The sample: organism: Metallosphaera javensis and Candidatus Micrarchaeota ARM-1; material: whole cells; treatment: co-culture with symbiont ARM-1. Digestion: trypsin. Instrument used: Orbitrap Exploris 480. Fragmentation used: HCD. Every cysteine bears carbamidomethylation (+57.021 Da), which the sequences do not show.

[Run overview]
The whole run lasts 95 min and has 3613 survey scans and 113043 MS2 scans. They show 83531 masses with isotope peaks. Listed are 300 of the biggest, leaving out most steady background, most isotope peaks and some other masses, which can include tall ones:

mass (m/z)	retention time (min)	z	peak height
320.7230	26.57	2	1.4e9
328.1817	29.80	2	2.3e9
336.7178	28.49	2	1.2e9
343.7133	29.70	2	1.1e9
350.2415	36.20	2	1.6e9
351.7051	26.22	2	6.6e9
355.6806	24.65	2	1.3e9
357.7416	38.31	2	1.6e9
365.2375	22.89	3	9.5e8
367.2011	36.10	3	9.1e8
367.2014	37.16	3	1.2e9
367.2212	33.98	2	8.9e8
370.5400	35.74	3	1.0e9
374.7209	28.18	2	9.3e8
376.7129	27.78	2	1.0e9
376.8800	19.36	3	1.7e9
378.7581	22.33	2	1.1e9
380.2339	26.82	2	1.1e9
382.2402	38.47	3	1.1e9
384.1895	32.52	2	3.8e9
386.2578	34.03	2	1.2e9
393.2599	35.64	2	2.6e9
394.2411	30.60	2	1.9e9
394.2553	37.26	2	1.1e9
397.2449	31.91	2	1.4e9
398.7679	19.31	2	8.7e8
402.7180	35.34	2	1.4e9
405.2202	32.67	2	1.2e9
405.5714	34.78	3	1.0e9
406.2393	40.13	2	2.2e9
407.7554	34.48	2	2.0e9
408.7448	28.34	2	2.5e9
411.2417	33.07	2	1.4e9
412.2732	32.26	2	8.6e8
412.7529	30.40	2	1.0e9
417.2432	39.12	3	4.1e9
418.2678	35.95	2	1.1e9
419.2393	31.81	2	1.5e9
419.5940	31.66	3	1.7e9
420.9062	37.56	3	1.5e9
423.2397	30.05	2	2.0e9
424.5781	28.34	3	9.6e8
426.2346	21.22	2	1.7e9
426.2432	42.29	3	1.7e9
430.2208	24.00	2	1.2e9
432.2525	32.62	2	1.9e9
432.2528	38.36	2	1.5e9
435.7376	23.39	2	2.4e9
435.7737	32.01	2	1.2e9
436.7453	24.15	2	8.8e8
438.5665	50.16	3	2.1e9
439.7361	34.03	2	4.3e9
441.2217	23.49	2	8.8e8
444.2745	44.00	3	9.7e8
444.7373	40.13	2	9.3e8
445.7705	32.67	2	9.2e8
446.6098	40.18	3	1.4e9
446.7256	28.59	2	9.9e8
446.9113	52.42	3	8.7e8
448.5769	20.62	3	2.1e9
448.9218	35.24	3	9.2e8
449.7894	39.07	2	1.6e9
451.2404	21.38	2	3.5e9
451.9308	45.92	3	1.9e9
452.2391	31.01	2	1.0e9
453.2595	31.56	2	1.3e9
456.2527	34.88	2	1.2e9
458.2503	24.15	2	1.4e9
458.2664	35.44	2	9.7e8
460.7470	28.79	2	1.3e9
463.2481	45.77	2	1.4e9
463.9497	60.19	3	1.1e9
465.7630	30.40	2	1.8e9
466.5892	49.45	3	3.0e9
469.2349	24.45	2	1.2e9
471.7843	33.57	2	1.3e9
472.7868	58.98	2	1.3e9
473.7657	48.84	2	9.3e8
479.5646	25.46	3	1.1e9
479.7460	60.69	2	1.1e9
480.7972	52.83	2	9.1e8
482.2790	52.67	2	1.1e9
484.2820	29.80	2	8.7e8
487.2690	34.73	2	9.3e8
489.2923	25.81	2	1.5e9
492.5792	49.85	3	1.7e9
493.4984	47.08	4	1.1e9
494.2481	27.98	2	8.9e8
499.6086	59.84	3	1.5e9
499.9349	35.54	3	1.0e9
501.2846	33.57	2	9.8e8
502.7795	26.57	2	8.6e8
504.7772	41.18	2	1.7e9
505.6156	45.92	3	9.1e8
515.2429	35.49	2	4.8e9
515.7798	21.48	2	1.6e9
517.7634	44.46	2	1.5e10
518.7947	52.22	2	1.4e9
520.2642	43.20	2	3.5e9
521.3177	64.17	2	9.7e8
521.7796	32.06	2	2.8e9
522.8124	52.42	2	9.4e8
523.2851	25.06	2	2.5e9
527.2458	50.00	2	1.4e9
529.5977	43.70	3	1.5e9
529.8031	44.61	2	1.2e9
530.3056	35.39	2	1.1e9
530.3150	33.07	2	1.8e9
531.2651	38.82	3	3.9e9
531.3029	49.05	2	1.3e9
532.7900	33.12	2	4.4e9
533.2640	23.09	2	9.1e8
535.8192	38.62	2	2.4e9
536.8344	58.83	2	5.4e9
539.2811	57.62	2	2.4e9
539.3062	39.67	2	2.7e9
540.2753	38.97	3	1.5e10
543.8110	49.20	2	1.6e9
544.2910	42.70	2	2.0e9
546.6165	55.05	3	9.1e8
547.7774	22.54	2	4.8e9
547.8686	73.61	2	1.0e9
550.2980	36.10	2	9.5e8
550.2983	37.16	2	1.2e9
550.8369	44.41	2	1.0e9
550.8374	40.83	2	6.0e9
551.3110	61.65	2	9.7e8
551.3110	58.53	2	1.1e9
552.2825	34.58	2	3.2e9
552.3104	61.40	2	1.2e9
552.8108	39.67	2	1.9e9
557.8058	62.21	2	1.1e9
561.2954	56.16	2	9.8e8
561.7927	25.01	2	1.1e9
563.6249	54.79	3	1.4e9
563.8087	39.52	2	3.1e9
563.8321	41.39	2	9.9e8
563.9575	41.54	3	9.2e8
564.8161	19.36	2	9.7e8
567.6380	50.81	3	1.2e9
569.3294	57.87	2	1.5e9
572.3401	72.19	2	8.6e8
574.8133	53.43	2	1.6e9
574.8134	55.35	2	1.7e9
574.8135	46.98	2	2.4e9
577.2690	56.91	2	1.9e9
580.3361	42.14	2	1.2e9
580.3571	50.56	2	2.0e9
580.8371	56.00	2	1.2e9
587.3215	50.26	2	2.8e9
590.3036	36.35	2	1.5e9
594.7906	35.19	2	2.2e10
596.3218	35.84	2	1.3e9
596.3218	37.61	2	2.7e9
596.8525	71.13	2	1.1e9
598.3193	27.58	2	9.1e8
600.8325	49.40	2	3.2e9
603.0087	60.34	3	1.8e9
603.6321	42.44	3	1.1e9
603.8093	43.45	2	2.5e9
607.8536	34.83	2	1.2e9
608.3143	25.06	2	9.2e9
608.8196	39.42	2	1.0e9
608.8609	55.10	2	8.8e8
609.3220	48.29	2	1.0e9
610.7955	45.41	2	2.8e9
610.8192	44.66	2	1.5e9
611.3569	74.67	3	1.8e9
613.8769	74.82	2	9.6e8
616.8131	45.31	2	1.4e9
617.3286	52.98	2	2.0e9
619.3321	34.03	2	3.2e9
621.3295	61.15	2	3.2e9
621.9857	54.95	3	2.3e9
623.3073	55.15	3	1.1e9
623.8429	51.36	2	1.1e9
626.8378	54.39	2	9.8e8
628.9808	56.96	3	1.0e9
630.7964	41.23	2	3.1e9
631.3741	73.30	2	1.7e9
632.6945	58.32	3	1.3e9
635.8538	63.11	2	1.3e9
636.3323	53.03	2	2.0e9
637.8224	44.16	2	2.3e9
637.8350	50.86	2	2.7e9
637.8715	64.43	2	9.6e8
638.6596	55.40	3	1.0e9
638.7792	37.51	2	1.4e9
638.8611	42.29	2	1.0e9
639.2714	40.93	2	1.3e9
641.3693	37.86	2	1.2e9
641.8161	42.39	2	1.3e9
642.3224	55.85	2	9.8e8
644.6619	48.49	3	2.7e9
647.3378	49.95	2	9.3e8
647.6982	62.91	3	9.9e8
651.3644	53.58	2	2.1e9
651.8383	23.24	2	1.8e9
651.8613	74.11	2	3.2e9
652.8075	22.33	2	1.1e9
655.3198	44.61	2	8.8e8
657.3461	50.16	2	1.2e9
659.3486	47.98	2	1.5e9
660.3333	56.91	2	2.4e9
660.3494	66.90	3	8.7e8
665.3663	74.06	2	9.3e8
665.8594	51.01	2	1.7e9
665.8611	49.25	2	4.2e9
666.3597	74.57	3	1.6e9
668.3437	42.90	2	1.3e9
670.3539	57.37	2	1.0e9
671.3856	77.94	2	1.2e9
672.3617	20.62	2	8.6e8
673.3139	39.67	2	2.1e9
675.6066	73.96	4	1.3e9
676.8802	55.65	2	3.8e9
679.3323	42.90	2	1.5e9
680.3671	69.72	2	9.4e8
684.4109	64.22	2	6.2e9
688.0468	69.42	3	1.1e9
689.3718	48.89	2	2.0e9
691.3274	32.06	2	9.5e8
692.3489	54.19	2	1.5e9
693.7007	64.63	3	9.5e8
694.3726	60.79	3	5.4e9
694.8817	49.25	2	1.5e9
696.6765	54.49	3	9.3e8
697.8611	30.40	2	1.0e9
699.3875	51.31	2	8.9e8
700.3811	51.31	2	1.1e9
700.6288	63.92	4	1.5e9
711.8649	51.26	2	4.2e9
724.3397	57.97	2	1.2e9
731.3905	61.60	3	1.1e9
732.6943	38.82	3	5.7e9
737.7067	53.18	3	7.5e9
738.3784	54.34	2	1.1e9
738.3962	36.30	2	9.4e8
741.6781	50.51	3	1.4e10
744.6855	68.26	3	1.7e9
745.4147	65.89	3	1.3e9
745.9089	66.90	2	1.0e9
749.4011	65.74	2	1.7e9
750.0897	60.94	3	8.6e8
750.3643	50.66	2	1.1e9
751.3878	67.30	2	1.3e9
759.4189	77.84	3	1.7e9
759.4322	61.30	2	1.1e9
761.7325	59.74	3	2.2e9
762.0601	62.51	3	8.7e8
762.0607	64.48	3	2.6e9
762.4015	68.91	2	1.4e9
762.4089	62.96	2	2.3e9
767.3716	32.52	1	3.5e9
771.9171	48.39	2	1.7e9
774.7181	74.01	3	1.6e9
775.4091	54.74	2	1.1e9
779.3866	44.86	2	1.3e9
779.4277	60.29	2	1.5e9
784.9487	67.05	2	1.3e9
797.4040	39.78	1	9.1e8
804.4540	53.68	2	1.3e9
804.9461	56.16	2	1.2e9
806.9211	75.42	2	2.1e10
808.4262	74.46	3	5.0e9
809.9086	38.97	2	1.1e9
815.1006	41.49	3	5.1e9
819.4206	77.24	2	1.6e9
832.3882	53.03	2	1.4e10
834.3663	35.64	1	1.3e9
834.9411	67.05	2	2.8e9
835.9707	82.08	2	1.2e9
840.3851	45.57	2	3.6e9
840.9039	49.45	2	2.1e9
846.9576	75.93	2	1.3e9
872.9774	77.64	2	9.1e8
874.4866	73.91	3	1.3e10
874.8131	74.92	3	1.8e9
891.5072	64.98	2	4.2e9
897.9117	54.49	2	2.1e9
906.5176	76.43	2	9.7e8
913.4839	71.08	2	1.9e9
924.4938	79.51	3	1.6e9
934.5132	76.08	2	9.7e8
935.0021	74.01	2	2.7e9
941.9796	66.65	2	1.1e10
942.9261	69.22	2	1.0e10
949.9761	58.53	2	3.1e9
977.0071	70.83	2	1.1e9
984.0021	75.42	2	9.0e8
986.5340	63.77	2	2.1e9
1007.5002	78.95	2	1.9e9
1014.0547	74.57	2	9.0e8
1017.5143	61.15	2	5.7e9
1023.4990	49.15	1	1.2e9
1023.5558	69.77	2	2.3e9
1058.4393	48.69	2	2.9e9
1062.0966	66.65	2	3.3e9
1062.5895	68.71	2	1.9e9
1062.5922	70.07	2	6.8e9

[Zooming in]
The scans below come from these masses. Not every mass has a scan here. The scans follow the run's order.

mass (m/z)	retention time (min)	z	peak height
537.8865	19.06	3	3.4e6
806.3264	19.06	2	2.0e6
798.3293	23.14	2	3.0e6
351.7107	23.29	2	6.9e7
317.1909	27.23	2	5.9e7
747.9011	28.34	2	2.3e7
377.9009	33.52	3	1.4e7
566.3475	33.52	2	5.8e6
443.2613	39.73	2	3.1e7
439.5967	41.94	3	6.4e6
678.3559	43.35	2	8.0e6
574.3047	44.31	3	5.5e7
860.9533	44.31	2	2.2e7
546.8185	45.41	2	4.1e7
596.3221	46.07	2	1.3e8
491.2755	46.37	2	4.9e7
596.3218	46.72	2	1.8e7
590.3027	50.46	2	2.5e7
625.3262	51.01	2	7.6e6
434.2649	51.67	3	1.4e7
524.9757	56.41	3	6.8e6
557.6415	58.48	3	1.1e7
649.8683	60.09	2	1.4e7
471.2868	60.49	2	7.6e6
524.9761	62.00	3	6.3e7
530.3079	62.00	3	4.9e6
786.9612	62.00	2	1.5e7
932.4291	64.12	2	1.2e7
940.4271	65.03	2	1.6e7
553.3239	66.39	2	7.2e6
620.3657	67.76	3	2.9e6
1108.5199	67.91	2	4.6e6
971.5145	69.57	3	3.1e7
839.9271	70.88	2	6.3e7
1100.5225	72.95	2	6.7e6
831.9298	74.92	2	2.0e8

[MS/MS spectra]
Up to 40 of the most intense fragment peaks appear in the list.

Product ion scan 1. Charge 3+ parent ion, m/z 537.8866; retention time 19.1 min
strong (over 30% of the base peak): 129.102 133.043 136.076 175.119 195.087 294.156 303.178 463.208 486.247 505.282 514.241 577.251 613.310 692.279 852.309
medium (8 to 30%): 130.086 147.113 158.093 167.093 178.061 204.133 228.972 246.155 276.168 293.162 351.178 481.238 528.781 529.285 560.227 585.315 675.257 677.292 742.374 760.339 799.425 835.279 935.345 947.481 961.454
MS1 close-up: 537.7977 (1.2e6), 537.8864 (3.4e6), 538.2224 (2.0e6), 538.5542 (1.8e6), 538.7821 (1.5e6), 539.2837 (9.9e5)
Interpretation: GHVGYVM(+15.99)CDNCGAR, almost certain, 99%
Annotated peaks: 852.309 y7 | 613.310 b6 | 195.087 b2 | 577.251 y5 | 514.241 b5 | 692.279 y6 | 175.119 y1 | 463.208 y4 | 303.178 y3 | 133.043 Imm-C(cam) | 486.247 a5 | 136.076 Imm-Y | 294.156 b3 | 585.315 a6 | 351.178 b4 | 167.093 a2 | 835.279 y7-NH3 | 246.155 y2 | 760.339 b7 | 935.345 y8-CH4SO | 158.093 y1-NH3 | 675.257 y6-NH3 | 560.227 y5-NH3

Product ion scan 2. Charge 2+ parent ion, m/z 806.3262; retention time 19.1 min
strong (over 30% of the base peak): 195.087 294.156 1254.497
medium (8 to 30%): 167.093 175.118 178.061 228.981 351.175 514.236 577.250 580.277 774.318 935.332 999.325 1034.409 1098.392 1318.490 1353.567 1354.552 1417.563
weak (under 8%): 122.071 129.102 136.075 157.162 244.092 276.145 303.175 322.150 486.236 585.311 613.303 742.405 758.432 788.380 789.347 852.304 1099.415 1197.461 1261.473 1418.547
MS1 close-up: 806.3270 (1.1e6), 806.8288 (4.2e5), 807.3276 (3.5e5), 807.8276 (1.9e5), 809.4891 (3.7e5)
Same neutral mass as scan 1, at another charge and at about the same time. The peaks in common include scan 1's b3, b4, b5, b6, y1, y3, y5 and y7.
Interpretation: GHVGYVM(+15.99)CDNCGAR, almost certain, 99%
Annotated peaks: 195.087 b2 | 1254.497 y11-CH4SO | 294.156 b3 | 1353.567 y12-CH4SO | 1318.490 y11 | 167.093 a2 | 1034.409 y9-CH4SO | 1417.563 y12 | 577.250 y5 | 175.118 y1 | 999.325 y8 | 774.318 precursor-CH4SO^2 | 514.236 b5 | 1098.392 y9 | 351.175 b4 | 852.304 y7 | 136.075 Imm-Y | 276.145 b3-H2O | 585.311 a6 | 1261.473 y10 | 613.303 b6 | 303.175 y3

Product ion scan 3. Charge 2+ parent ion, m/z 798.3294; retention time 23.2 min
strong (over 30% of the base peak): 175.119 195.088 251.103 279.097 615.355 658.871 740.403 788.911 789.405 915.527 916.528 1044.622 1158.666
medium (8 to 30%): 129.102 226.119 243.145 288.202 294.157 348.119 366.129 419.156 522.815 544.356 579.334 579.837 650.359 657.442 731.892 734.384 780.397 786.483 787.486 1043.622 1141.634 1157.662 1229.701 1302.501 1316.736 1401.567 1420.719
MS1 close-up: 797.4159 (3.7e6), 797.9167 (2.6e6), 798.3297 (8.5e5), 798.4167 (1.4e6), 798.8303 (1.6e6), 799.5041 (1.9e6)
Against scan 2, the neutral mass is about 15.99 Da lighter. The peaks in common include that scan's b2, b3 and y1. Moved by the same mass: that scan's y11 to 1302.501, y12 to 1401.567.
Interpretation: GHVGYVMCDNCGAR, about even, 60%
Annotated peaks: 175.119 y1 | 195.088 b2 | 1302.501 y11 | 1401.567 y12 | 294.157 b3

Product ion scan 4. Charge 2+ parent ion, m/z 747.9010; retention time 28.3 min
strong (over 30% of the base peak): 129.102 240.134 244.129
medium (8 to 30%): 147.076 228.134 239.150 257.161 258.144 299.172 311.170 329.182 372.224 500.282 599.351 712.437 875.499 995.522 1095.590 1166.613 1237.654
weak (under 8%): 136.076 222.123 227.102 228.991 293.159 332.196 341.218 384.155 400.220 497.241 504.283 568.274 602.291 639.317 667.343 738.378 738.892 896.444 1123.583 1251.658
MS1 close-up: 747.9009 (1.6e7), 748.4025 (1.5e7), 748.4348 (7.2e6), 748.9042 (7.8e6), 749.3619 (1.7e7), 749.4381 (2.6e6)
Interpretation: DKVNYVKSWLDK, about even, 40%
Annotated peaks: 244.129 b2 | 129.102 y1-H2O | 875.499 y7 | 1251.658 y10 | 136.076 Imm-Y | 602.291 b5-H2O | 738.892 precursor-H2O^2 | 227.102 b2-NH3

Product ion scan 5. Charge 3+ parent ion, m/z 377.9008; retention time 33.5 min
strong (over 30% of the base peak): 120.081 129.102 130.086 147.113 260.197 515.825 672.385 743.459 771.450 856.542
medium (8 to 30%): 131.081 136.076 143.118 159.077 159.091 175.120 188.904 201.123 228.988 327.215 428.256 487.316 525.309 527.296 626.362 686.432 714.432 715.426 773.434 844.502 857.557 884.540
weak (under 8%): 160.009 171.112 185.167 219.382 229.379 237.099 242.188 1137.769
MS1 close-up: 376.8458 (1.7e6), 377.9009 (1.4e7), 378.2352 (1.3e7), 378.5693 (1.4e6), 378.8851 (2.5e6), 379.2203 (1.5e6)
Interpretation: TGIRPTFVIK, almost certain, 99%
Annotated peaks: 147.113 y1 | 515.825 y9^2 | 130.086 y1-NH3 | 129.102 y1-H2O | 120.081 Imm-F | 260.197 y2 | 131.081 a2 | 159.077 b2 | 773.434 b7 | 487.316 y8^2 | 327.215 internal-GIR | 143.118 internal-GI-CO | 626.362 b6 | 525.309 b5 | 171.112 internal-GI | 242.188 y2-H2O

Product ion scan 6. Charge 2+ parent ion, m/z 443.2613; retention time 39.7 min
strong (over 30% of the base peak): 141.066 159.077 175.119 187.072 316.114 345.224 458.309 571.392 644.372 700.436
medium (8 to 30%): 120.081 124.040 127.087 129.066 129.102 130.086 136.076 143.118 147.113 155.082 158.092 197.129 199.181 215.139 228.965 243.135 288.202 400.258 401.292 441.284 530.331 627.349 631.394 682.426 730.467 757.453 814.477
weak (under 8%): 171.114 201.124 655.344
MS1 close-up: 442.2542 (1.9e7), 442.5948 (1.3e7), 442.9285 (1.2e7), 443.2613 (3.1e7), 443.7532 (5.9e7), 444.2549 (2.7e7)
Interpretation: AGLNEILR, almost certain, 99%
Annotated peaks: 644.372 y5 | 175.119 y1 | 530.331 y4 | 401.292 y3 | 288.202 y2 | 814.477 y7 | 129.066 b2 | 627.349 y5-NH3 | 757.453 y6 | 158.092 y1-NH3

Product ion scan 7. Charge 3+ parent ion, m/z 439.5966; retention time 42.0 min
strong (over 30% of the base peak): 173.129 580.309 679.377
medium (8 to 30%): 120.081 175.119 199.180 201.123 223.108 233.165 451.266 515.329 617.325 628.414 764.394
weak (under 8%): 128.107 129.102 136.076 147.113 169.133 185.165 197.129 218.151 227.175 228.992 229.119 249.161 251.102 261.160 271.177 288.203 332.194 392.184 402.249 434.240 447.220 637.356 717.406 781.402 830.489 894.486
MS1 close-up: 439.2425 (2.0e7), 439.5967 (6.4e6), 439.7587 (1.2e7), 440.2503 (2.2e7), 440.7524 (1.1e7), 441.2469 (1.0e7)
Interpretation: IIPVIFSM(+15.99)RPK, highly likely, 90%
Annotated peaks: 120.081 Imm-F | 199.180 a2 | 717.406 y6-CH4SO | 830.489 y7-CH4SO | 781.402 y6 | 227.175 b2 | 894.486 y7 | 129.102 y1-H2O | 147.113 y1

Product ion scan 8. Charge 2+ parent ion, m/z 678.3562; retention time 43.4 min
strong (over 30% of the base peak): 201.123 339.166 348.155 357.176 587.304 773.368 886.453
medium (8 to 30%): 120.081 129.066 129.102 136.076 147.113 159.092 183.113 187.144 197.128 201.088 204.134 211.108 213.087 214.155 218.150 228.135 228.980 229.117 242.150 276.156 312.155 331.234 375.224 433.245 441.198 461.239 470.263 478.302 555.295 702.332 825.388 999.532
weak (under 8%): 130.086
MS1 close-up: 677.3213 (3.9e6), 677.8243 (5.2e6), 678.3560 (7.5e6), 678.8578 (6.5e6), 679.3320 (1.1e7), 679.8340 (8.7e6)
Interpretation: EVQIIADPDVEK, almost certain, 99%
Annotated peaks: 587.304 y5 | 339.166 b3-H2O | 886.453 y8 | 357.176 b3 | 773.368 y7 | 201.123 a2 | 129.102 y1-H2O | 999.532 y9 | 147.113 y1 | 211.108 b2-H2O | 214.155 internal-QI-CO | 702.332 y6 | 375.224 y3 | 441.198 internal-PDVE | 312.155 internal-PDV | 213.087 internal-DP | 229.117 b2 | 555.295 y10-H2O^2 | 470.263 b4 | 228.135 internal-VQ | 276.156 y2 | 242.150 internal-QI | 130.086 y1-NH3

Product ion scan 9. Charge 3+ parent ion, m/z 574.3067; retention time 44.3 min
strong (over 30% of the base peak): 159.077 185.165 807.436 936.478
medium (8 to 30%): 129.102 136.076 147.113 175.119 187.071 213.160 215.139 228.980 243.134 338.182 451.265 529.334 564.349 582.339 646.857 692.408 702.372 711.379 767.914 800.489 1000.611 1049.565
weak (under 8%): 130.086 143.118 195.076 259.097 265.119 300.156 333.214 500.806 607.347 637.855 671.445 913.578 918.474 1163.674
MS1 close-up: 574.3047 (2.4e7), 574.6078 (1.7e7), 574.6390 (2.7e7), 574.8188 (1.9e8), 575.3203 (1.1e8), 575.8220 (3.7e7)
Interpretation: DALEEYSIEKPISVK, almost certain, 99%
Annotated peaks: 159.077 a2 | 187.071 b2 | 711.379 y12^2 | 129.102 y1-H2O | 136.076 Imm-Y | 147.113 y1 | 215.139 y4-NH3^2 | 1000.611 y9 | 582.339 y10^2 | 646.857 y11^2 | 800.489 y7 | 702.372 y12-H2O^2 | 130.086 y1-NH3 | 637.855 y11-H2O^2 | 500.806 y9^2 | 333.214 y3 | 913.578 y8 | 1163.674 y10 | 300.156 b3 | 671.445 y6

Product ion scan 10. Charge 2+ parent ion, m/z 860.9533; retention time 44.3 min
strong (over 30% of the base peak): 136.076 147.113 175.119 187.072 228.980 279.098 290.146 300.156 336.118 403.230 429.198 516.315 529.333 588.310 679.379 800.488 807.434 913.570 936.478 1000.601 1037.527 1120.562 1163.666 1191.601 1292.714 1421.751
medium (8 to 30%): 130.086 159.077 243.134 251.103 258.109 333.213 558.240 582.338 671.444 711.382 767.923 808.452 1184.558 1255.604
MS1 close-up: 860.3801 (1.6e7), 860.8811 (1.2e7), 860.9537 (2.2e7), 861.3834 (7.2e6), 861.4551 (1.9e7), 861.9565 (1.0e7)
The same neutral mass as scan 9, in a different charge state and at about the same time. Recurring here: scan 9's y3, y6, y7, y8, y9, y10, y10^2 and y12^2.
Interpretation: DALEEYSIEKPISVK, almost certain, 99%
Annotated peaks: 136.076 Imm-Y | 1000.601 y9 | 1163.666 y10 | 187.072 b2 | 300.156 b3 | 1292.714 y11 | 1421.751 y12 | 147.113 y1 | 429.198 b4 | 800.488 y7 | 913.570 y8 | 159.077 a2 | 711.382 y12^2 | 671.444 y6 | 558.240 b5 | 251.103 internal-YS | 243.134 internal-LE | 582.338 y10^2 | 130.086 y1-NH3 | 333.213 y3 | 767.923 y13^2

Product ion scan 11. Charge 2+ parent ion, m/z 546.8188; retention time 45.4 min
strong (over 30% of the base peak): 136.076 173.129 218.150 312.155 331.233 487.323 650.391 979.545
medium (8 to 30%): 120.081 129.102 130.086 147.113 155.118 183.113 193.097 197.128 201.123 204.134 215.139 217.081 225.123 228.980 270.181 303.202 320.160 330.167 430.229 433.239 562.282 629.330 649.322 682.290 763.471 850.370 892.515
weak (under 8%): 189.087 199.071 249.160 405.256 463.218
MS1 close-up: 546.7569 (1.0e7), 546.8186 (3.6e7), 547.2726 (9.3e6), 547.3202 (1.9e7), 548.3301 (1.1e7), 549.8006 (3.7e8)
Interpretation: LSEIYGVIAK, almost certain, 99%
Annotated peaks: 136.076 Imm-Y | 650.391 y6 | 979.545 y9 | 173.129 a2 | 218.150 y2 | 312.155 b3-H2O | 331.233 y3 | 487.323 y5 | 201.123 b2 | 763.471 y7 | 892.515 y8 | 183.113 b2-H2O | 129.102 y1-H2O | 147.113 y1 | 330.167 b3 | 320.160 internal-YGV | 217.081 internal-SE | 270.181 internal-GVI | 130.086 y1-NH3 | 199.071 internal-SE-H2O | 189.087 internal-SE-CO | 463.218 internal-EIYG

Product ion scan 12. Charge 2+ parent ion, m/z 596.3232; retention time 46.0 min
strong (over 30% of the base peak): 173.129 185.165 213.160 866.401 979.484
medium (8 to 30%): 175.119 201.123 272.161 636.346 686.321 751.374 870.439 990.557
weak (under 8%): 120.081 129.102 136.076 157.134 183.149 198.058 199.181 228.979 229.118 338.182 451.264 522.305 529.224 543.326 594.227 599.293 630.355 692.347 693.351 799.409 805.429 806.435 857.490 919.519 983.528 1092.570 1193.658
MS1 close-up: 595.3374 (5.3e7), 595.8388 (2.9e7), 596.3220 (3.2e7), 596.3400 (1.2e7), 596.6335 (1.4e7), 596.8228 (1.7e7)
Interpretation: VILDDNALYR, almost certain, 99%
Annotated peaks: 979.484 y8 | 185.165 a2 | 866.401 y7 | 213.160 b2 | 751.374 y6 | 636.346 y5 | 201.123 internal-LD-CO | 175.119 y1 | 1092.570 y9 | 522.305 y4 | 338.182 y2 | 451.264 y3 | 229.118 internal-LD | 136.076 Imm-Y

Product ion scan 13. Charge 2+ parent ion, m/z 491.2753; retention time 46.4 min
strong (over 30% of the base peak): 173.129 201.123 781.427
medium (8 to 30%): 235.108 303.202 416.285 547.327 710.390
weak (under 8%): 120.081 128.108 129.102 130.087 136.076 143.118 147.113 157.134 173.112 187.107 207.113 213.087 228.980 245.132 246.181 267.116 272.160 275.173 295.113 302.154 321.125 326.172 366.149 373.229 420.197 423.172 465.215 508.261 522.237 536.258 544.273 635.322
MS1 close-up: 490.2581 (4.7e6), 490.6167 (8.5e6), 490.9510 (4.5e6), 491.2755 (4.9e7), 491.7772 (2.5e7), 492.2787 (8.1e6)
Interpretation: SLAYMIGVK, almost certain, 99%
Annotated peaks: 173.129 a2 | 781.427 y7 | 201.123 b2 | 710.390 y6 | 303.202 y3 | 547.327 y5 | 416.285 y4 | 235.108 internal-AY | 366.149 internal-AYM | 147.113 y1 | 136.076 Imm-Y | 129.102 y1-H2O | 207.113 internal-AY-CO | 272.160 b3 | 246.181 y2 | 130.087 y1-NH3 | 302.154 internal-MIG | 267.116 internal-YM-CO | 295.113 internal-YM | 465.215 internal-YMIG | 245.132 internal-MI

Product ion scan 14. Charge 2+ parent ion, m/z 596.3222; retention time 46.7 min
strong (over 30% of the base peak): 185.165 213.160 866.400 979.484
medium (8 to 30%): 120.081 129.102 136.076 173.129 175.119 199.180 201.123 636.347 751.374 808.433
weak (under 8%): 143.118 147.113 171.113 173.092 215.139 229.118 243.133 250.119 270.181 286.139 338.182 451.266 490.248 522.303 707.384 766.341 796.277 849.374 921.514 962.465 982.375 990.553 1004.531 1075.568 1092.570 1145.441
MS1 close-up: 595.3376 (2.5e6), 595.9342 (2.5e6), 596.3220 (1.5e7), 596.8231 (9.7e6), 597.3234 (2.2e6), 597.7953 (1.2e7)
The same precursor as scan 12. Recurring here: scan 12's y2, y3, y4, y5, y6, y7, y8 and y9.
Interpretation: VILDDNALYR, almost certain, 99%
Annotated peaks: 979.484 y8 | 185.165 a2 | 866.400 y7 | 213.160 b2 | 636.347 y5 | 751.374 y6 | 136.076 Imm-Y | 175.119 y1 | 201.123 internal-LD-CO | 522.303 y4 | 849.374 y7-NH3 | 338.182 y2 | 1092.570 y9 | 229.118 internal-LD | 490.248 y8^2 | 451.266 y3 | 962.465 y8-NH3

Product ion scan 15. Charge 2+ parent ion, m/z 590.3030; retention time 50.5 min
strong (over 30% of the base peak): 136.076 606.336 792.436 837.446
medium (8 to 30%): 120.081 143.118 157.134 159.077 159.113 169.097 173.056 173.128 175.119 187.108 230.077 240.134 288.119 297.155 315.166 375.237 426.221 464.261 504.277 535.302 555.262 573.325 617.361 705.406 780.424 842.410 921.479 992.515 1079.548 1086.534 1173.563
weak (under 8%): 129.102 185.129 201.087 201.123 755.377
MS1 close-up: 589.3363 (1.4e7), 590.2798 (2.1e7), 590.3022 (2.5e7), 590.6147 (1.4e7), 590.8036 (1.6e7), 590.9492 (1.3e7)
Interpretation: GDGIGYLESIR, almost certain, 99%
Annotated peaks: 837.446 y7 | 136.076 Imm-Y | 175.119 y1 | 617.361 y5 | 230.077 b3 | 780.424 y6 | 504.277 y4 | 375.237 y3 | 173.056 b2

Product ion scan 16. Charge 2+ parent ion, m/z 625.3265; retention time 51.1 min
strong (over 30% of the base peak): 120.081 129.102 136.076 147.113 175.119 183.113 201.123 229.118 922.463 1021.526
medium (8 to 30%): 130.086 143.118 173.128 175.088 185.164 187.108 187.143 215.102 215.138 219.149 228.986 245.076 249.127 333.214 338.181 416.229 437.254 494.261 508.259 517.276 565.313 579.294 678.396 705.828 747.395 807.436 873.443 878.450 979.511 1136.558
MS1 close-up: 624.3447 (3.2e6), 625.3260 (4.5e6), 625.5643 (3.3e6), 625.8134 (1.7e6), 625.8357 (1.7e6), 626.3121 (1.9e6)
Interpretation: LDVDEIQVYR, almost certain, 99%
Annotated peaks: 201.123 a2 | 136.076 Imm-Y | 922.463 y7 | 229.118 b2 | 175.119 y1 | 1021.526 y8 | 807.436 y6 | 565.313 y4 | 1136.558 y9 | 678.396 y5 | 187.108 internal-DV-CO | 437.254 y3 | 215.102 internal-DV | 245.076 internal-DE | 338.181 y2

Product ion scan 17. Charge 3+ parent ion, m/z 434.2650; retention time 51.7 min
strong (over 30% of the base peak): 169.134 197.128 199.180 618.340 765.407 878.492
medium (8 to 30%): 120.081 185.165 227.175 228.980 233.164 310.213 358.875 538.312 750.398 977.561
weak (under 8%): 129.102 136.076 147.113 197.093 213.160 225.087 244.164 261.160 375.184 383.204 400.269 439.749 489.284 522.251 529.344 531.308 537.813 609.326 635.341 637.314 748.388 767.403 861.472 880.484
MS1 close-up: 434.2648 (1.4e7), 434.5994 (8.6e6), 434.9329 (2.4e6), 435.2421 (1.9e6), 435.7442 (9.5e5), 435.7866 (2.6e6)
Against scan 7, the neutral mass is about 15.99 Da lighter. The peaks in common include that scan's b2 and y1. Shifted by that mass: scan 7's y6 to 765.407, y7 to 878.492.
Interpretation: IIPVIFSMRPK, almost certain, 99%
Annotated peaks: 169.134 internal-PV-CO | 199.180 a2 | 878.492 y7 | 197.128 internal-PV | 765.407 y6 | 618.340 y5 | 120.081 Imm-F | 977.561 y8 | 227.175 b2 | 358.875 y9^3 | 310.213 internal-IPV | 233.164 internal-IF-CO | 185.165 internal-VI-CO | 538.312 y9^2 13C | 537.813 y9^2 | 439.749 y7^2 | 383.204 y6^2 | 129.102 y1-H2O | 147.113 y1 | 531.308 y4 | 522.251 internal-FSMR | 861.472 y7-NH3 | 244.164 y2 | 213.160 internal-VI | 261.160 internal-IF | 489.284 y8^2 | 748.388 y6-NH3 | 400.269 y3 | 375.184 internal-SMR

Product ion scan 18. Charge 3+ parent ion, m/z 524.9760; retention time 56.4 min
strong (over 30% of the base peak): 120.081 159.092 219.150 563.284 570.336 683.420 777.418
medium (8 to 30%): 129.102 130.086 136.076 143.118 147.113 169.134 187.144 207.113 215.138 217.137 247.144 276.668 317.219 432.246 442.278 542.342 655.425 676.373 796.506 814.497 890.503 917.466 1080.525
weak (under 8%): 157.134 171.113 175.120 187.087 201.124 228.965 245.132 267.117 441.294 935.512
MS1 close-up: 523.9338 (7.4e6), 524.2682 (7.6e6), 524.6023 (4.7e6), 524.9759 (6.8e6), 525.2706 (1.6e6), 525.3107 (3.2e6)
Interpretation: RVVSQLLTLMDGIK, almost certain, 99%
Annotated peaks: 120.081 b2-NH3^2 | 570.336 b5 | 683.420 b6 | 777.418 y7 | 563.284 y5 | 432.246 y4 | 655.425 a6 | 129.102 y1-H2O | 217.137 internal-LM-CO | 317.219 y3 | 147.113 y1 | 676.373 y6 | 187.144 internal-LT-CO | 143.118 internal-GI-CO | 215.138 internal-LT | 890.503 y8 | 796.506 b7 | 542.342 a5 | 130.086 y1-NH3 | 442.278 b4 | 276.668 b5-H2O^2 | 245.132 internal-LM | 171.113 internal-GI

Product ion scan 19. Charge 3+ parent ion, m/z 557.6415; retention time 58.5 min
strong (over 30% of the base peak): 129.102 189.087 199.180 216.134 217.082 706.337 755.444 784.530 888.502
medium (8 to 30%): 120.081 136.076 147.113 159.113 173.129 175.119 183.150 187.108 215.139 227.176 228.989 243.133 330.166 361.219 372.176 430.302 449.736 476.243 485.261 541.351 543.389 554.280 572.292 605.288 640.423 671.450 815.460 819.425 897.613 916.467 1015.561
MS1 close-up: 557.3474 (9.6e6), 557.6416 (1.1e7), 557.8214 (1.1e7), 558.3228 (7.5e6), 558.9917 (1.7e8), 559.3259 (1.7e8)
Interpretation: KWILVDPLTEDSVR, almost certain, 99%
Annotated peaks: 706.337 y6 | 755.444 b6 | 605.288 y5 | 476.243 y4 | 175.119 y1 | 361.219 y3 | 819.425 y7 | 449.736 y8-H2O^2 | 541.351 b4 | 916.467 y8 | 640.423 b5

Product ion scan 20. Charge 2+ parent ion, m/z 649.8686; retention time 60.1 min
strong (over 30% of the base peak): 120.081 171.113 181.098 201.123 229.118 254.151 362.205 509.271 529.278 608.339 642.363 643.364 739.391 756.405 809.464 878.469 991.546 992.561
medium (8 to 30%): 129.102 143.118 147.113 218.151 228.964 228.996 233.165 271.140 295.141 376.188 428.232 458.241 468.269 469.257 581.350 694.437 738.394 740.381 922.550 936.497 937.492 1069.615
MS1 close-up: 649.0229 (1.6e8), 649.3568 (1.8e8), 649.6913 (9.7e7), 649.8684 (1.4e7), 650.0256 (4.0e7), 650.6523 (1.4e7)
Interpretation: VEFIDILGHVR isolated at M+1, almost certain, 99%
Annotated peaks: 120.081 Imm-F | 809.464 y7 | 201.123 a2 | 229.118 b2 | 581.350 y5 | 376.188 b3 | 1069.615 y9 | 468.269 y4 | 694.437 y6 | 922.550 y8

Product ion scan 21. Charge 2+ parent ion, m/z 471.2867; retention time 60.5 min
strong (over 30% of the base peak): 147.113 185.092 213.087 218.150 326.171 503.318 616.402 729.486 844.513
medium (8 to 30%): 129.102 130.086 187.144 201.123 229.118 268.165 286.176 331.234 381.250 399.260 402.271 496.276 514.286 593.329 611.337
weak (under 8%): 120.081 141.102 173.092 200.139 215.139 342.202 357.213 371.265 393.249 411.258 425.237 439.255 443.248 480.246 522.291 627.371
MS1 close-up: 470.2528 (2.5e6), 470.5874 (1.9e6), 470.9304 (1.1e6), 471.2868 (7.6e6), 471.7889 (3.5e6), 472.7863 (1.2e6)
Interpretation: PDLLTAIAK, almost certain, 99%
Annotated peaks: 213.087 b2 | 844.513 y8 | 185.092 a2 | 218.150 y2 | 326.171 b3 | 729.486 y7 | 503.318 y5 | 147.113 y1 | 616.402 y6 | 129.102 y1-H2O | 130.086 y1-NH3 | 331.234 y3 | 286.176 internal-LTA | 611.337 b6 | 402.271 y4 | 399.260 internal-LLTA | 593.329 b6-H2O | 268.165 internal-LTA-H2O | 229.118 internal-DL | 187.144 internal-LT-CO | 201.123 y2-NH3 | 200.139 y2-H2O | 342.202 internal-DLL | 357.213 internal-TAIA | 439.255 b4 | 443.248 internal-DLLT | 522.291 b5-H2O | 215.139 internal-LT | 411.258 a4 | 173.092 internal-TA

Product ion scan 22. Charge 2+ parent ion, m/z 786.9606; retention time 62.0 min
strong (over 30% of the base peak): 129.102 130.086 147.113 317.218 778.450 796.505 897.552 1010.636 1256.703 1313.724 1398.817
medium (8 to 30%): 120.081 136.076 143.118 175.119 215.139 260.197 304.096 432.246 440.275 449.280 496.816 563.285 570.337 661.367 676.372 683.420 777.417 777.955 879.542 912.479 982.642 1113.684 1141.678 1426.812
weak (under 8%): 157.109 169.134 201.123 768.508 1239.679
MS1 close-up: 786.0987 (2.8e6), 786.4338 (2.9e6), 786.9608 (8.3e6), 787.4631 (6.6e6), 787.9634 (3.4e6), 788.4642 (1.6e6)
Same neutral mass as scan 18, at another charge, but 6 min later. Shared peaks include that scan's b6, b7, y1, y3, y4, y5, y6 and y7.
Interpretation: RVVSQLLTLMDGIK, almost certain, 99%
Annotated peaks: 147.113 y1 | 1256.703 b11 | 317.218 y3 | 1313.724 b12 | 130.086 y1-NH3 | 129.102 y1-H2O | 778.450 precursor-NH3^2 | 1010.636 b9 | 897.552 b8 | 796.505 b7 | 1398.817 a13 | 1426.812 b13 | 432.246 y4 | 683.420 b6 | 1141.678 b10 | 440.275 b8-H2O^2 | 449.280 b8^2 | 879.542 b8-H2O | 563.285 y5 | 496.816 b9-H2O^2 | 260.197 y2 | 777.955 precursor-H2O^2 | 982.642 a9 | 777.417 y7 | 570.337 b5 | 1113.684 a10 | 304.096 internal-MDG | 676.372 y6 | 215.139 internal-LT | 768.508 a7 | 1239.679 b11-NH3

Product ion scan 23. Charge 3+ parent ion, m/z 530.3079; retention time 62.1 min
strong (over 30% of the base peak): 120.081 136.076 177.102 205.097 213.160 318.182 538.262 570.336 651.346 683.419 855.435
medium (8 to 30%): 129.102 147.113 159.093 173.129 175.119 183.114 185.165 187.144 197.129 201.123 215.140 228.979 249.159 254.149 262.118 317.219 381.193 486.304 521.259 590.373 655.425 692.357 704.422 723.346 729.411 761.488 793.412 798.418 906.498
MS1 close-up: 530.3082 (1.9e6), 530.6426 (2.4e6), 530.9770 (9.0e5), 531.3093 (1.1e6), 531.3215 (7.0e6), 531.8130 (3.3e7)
Against scan 22, this peptide measures about 16.00 Da heavier. Shared peaks include that scan's b5, b6, y1 and y3. Moved by the same mass: that scan's y7 to 793.412.
Interpretation: RVVSQLLTLM(+15.99)DGIK, highly likely, 90%
Annotated peaks: 120.081 b2-NH3^2 | 570.336 b5 | 683.419 b6 | 793.412 y7 | 129.102 y1-H2O | 147.113 y1 | 655.425 a6 | 729.411 y7-CH4SO | 317.219 y3 | 906.498 y8

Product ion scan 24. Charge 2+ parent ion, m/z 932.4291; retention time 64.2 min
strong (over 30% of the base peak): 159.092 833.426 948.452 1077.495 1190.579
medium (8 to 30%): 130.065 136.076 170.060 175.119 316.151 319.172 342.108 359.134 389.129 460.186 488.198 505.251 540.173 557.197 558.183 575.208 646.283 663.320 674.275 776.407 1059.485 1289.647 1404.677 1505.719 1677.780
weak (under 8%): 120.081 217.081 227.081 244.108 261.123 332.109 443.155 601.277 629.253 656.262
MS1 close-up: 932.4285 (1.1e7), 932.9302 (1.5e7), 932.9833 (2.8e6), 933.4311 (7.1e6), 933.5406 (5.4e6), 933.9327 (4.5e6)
Interpretation: WGDTDVIEDGIGTWGSR, almost certain, 99%
Annotated peaks: 1077.495 y10 | 833.426 y8 | 1190.579 y11 | 948.452 y9 | 159.092 Imm-W | 1289.647 y12 | 663.320 y6 | 575.208 b5 | 1404.677 y13 | 674.275 b6 | 1059.485 y10-H2O | 359.134 b3 | 557.197 b5-H2O | 319.172 y3 | 1677.780 y16 | 505.251 y4 | 646.283 a6 | 175.119 y1 | 389.129 internal-GDTD | 1505.719 y14 | 776.407 y7 | 460.186 b4 | 316.151 internal-TDV | 217.081 internal-DT | 332.109 internal-DTD | 656.262 b6-H2O | 244.108 b2

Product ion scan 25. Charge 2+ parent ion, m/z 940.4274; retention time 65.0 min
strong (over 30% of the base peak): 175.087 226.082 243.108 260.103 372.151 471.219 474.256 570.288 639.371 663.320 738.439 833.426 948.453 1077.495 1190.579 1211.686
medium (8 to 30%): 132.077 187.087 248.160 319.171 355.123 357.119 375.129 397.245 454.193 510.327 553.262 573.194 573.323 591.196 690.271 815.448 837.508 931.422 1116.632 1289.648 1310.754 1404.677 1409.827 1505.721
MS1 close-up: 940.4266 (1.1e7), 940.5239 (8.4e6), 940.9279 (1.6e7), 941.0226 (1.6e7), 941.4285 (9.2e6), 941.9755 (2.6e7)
Relative to scan 24, the neutral mass is about 16.00 Da heavier. Shared peaks include that scan's y6, y8, y9, y10, y11, y12, y13 and y14. Moved by the same mass: that scan's b2 to 260.103, b3 to 375.129, b6 to 690.271.
Interpretation: W(+15.99)GDTDVIEDGIGTWGSR, more likely than not, 65%
Annotated peaks: 1190.579 y11 | 1077.495 y10 | 833.426 y8 | 175.087 a1 | 260.103 b2 | 663.320 y6 | 948.453 y9 | 375.129 b3 | 573.194 b5-H2O | 1289.648 y12 | 1404.677 y13 | 1505.721 y14 | 690.271 b6 | 319.171 y3 | 357.119 b3-H2O | 931.422 precursor-H2O^2

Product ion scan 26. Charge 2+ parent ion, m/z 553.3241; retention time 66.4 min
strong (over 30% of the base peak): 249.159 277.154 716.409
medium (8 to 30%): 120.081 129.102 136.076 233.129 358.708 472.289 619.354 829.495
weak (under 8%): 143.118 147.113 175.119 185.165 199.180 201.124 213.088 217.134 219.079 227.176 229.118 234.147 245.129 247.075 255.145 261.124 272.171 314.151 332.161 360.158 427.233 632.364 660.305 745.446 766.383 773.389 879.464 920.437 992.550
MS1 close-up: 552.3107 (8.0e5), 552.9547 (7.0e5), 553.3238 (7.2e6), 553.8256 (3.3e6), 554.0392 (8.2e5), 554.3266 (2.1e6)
Interpretation: LYIPFSIPR, almost certain, 99%
Annotated peaks: 716.409 y6 | 249.159 a2 | 277.154 b2 | 136.076 Imm-Y | 358.708 y6^2 | 120.081 Imm-F | 619.354 y5 | 829.495 y7 | 472.289 y4 | 217.134 internal-PF-CO | 272.171 y2 | 255.145 y2-NH3 | 332.161 internal-PFS | 245.129 internal-PF | 992.550 y8 | 175.119 y1 | 201.124 internal-SI | 314.151 internal-PFS-H2O

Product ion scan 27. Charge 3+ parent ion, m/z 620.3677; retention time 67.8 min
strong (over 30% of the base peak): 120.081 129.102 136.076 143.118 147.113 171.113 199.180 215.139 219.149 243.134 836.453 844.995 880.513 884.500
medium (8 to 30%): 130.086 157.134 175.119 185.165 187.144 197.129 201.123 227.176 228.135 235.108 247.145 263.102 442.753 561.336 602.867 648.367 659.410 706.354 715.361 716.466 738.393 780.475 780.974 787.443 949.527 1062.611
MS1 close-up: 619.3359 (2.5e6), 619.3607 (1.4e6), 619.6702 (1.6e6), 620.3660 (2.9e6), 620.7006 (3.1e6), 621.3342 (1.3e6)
Interpretation: VAEEIIK(+14.02)ILSTSTIATR, highly likely, 90%
Annotated peaks: 143.118 a2 | 171.113 b2 | 844.995 y15^2 | 880.513 y16^2 | 836.453 y8 | 949.527 y9 | 175.119 y1 | 659.410 y12^2 | 1062.611 y10 | 780.974 y14^2 13C | 780.475 y14^2 | 648.367 y6 | 602.867 y11^2 | 561.336 y5

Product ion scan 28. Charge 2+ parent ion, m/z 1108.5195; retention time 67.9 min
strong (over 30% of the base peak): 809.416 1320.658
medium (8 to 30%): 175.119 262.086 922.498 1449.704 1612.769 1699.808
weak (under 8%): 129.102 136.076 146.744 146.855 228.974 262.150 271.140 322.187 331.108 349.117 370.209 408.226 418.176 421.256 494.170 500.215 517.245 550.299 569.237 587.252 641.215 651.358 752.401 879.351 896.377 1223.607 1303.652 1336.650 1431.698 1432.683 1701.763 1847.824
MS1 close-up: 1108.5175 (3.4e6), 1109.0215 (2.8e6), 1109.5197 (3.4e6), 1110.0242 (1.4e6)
Interpretation: VGVNM(+15.99)SYEPDWIGTTEVFR, almost certain, 99%
Annotated peaks: 1320.658 y11 | 809.416 y7 | 1449.704 y12 | 1699.808 y14 | 922.498 y8 | 1612.769 y13 | 262.086 internal-NM(+15.99) | 175.119 y1 | 421.256 y3 | 322.187 y2 | 1431.698 y12-H2O | 896.377 b8 | 271.140 internal-GVN | 418.176 internal-GVNM(+15.99) | 370.209 b4 | 1432.683 y12-NH3 | 1223.607 y10 | 349.117 internal-NM(+15.99)S | 752.401 y6 | 500.215 b5-NH3 | 587.252 b6-NH3 | 550.299 y4 | 136.076 Imm-Y | 517.245 b5 | 879.351 b8-NH3 | 331.108 internal-NM(+15.99)S-H2O | 129.102 a2

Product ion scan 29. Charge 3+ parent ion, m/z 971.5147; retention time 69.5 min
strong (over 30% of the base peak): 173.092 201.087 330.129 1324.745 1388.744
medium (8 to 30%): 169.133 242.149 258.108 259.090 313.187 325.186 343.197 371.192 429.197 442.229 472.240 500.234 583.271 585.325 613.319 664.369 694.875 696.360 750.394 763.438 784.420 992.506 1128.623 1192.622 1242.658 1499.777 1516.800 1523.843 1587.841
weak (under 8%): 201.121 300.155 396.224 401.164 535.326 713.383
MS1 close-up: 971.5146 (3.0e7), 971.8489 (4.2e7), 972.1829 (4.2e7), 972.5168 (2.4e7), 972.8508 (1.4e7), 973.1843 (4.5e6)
Interpretation: AEEVALQTIQEIAQPISIN(+0.98)DVELMKK isolated at M+1, less likely, 30% or AEEVALQTIQ(+0.98)EIAQPISINDVELMKK isolated at M+1, less likely, 10% or AEEVALQTIQEIAQ(+0.98)PISINDVELMKK isolated at M+1, less likely, 10% or AEEVALQ(+0.98)TIQEIAQPISINDVELMKK isolated at M+1, less likely, 5%
Annotated peaks (best match): 201.087 b2 | 330.129 b3 | 173.092 a2 | 429.197 b4 | 500.234 b5 | 472.240 a5 | 371.192 internal-IQE | 613.319 b6 | 343.197 internal-LQT | 585.325 a6 | 442.229 internal-QEIA | 325.186 internal-LQT-H2O | 313.187 internal-ALQ | 300.155 internal-EVA

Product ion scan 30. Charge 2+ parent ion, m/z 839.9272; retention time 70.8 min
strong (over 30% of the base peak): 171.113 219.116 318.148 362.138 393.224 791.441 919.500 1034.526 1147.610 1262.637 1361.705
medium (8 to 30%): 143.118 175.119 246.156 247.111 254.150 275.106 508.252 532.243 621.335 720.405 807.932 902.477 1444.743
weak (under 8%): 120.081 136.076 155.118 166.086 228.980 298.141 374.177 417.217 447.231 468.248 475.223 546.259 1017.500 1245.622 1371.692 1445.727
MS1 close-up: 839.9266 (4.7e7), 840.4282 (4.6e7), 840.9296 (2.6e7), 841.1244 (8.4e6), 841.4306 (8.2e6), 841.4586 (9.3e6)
Interpretation: AVM(+15.99)VDIDQAVIDFAR, almost certain, 99%
Annotated peaks: 1262.637 y11 | 318.148 b3 | 1034.526 y9 | 1361.705 y12 | 1147.610 y10 | 919.500 y8 | 362.138 internal-M(+15.99)VD | 171.113 b2 | 393.224 y3 | 791.441 y7 | 219.116 internal-VM(+15.99)-CO | 621.335 y5 | 247.111 internal-VM(+15.99) | 143.118 a2 | 720.405 y6 | 508.252 y4 | 532.243 b5 | 175.119 y1 | 902.477 y8-NH3 | 254.150 b3-CH4SO | 1444.743 y13-CH4SO | 807.932 precursor-CH4SO^2 | 246.156 y2 | 417.217 b4 | 475.223 internal-M(+15.99)VDI | 120.081 Imm-F | 1017.500 y9-NH3 | 468.248 b5-CH4SO | 1245.622 y11-NH3

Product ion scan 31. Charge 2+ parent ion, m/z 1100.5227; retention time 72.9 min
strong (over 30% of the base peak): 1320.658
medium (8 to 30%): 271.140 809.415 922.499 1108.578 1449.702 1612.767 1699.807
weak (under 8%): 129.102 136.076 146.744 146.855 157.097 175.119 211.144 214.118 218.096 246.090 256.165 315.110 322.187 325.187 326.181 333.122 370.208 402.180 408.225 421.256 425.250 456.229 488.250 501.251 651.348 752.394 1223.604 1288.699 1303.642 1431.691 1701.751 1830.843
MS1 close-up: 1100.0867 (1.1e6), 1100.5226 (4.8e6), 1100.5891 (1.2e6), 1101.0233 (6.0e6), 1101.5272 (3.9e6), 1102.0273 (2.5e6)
Relative to scan 28, the neutral mass is about 15.99 Da lighter. Recurring here: that scan's y6, y7, y8, y10, y11, y12, y13 and y14. Moved by the same mass: that scan's b5 to 501.251.
Interpretation: VGVNMSYEPDWIGTTEVFR, almost certain, 99%
Annotated peaks: 1320.658 y11 | 1108.578 y9 | 1699.807 y14 | 809.415 y7 | 1449.702 y12 | 1612.767 y13 | 922.499 y8 | 271.140 internal-GVN | 246.090 internal-NM | 370.208 b4 | 175.119 y1 | 1830.843 y15 | 402.180 internal-GVNM | 315.110 internal-NMS-H2O | 214.118 internal-VN | 1223.604 y10 | 1431.691 y12-H2O | 501.251 b5 | 421.256 y3 | 651.348 y5 | 256.165 b3 | 322.187 y2 | 136.076 Imm-Y | 157.097 b2 | 129.102 a2 | 218.096 internal-NM-CO | 752.394 y6 | 333.122 internal-NMS | 1303.642 y11-NH3

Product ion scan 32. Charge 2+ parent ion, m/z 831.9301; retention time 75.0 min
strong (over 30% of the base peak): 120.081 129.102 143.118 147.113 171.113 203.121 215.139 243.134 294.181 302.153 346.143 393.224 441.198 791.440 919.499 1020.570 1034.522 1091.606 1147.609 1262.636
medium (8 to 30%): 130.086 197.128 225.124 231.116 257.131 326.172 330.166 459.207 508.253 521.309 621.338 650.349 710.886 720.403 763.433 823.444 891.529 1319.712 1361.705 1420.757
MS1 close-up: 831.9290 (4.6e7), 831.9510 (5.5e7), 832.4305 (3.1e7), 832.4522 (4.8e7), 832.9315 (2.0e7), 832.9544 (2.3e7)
Compared with scan 30, this peptide measures about 15.99 Da lighter. The peaks in common include scan 30's y5, y6, y7, y8, y9, y10, y11 and y12. Moved by the same mass: scan 30's b3 to 302.153.
Interpretation: AVMVDIDQAVIDFAR, almost certain, 99%
Annotated peaks: 1262.636 y11 | 171.113 b2 | 1034.522 y9 | 302.153 b3 | 120.081 Imm-F | 143.118 a2 | 346.143 internal-MVD | 393.224 y3 | 919.499 y8 | 1147.609 y10 | 791.440 y7 | 720.403 y6 | 1361.705 y12 | 621.338 y5 | 508.253 y4

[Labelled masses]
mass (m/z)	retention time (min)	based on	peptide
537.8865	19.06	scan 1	GHVGYVM(+15.99)CDNCGAR
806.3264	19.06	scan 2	GHVGYVM(+15.99)CDNCGAR
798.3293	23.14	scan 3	GHVGYVMCDNCGAR (uncertain)
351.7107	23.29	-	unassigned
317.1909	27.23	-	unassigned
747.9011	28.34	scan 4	DKVNYVKSWLDK (only a guess)
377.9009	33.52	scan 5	TGIRPTFVIK
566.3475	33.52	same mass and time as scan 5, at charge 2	TGIRPTFVIK
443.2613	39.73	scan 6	AGLNEILR
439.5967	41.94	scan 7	IIPVIFSM(+15.99)RPK
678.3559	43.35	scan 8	EVQIIADPDVEK
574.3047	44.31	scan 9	DALEEYSIEKPISVK
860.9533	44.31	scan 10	DALEEYSIEKPISVK
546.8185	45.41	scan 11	LSEIYGVIAK
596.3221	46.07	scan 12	VILDDNALYR
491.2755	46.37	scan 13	SLAYMIGVK
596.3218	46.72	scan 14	VILDDNALYR
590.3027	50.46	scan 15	GDGIGYLESIR
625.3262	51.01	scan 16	LDVDEIQVYR
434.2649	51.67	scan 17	IIPVIFSMRPK
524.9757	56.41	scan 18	RVVSQLLTLMDGIK
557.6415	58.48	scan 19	KWILVDPLTEDSVR
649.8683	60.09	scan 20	VEFIDILGHVR isolated at M+1
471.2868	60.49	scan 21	PDLLTAIAK
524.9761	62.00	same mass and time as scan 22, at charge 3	RVVSQLLTLMDGIK
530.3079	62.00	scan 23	RVVSQLLTLM(+15.99)DGIK
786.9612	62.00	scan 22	RVVSQLLTLMDGIK
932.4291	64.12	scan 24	WGDTDVIEDGIGTWGSR
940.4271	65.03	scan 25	W(+15.99)GDTDVIEDGIGTWGSR (uncertain)
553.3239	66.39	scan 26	LYIPFSIPR
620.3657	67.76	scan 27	VAEEIIK(+14.02)ILSTSTIATR
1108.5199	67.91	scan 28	VGVNM(+15.99)SYEPDWIGTTEVFR
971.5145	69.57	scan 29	AEEVALQTIQEIAQPISIN(+0.98)DVELMKK isolated at M+1 (only a guess)
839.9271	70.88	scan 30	AVM(+15.99)VDIDQAVIDFAR
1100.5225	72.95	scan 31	VGVNMSYEPDWIGTTEVFR
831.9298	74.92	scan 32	AVMVDIDQAVIDFAR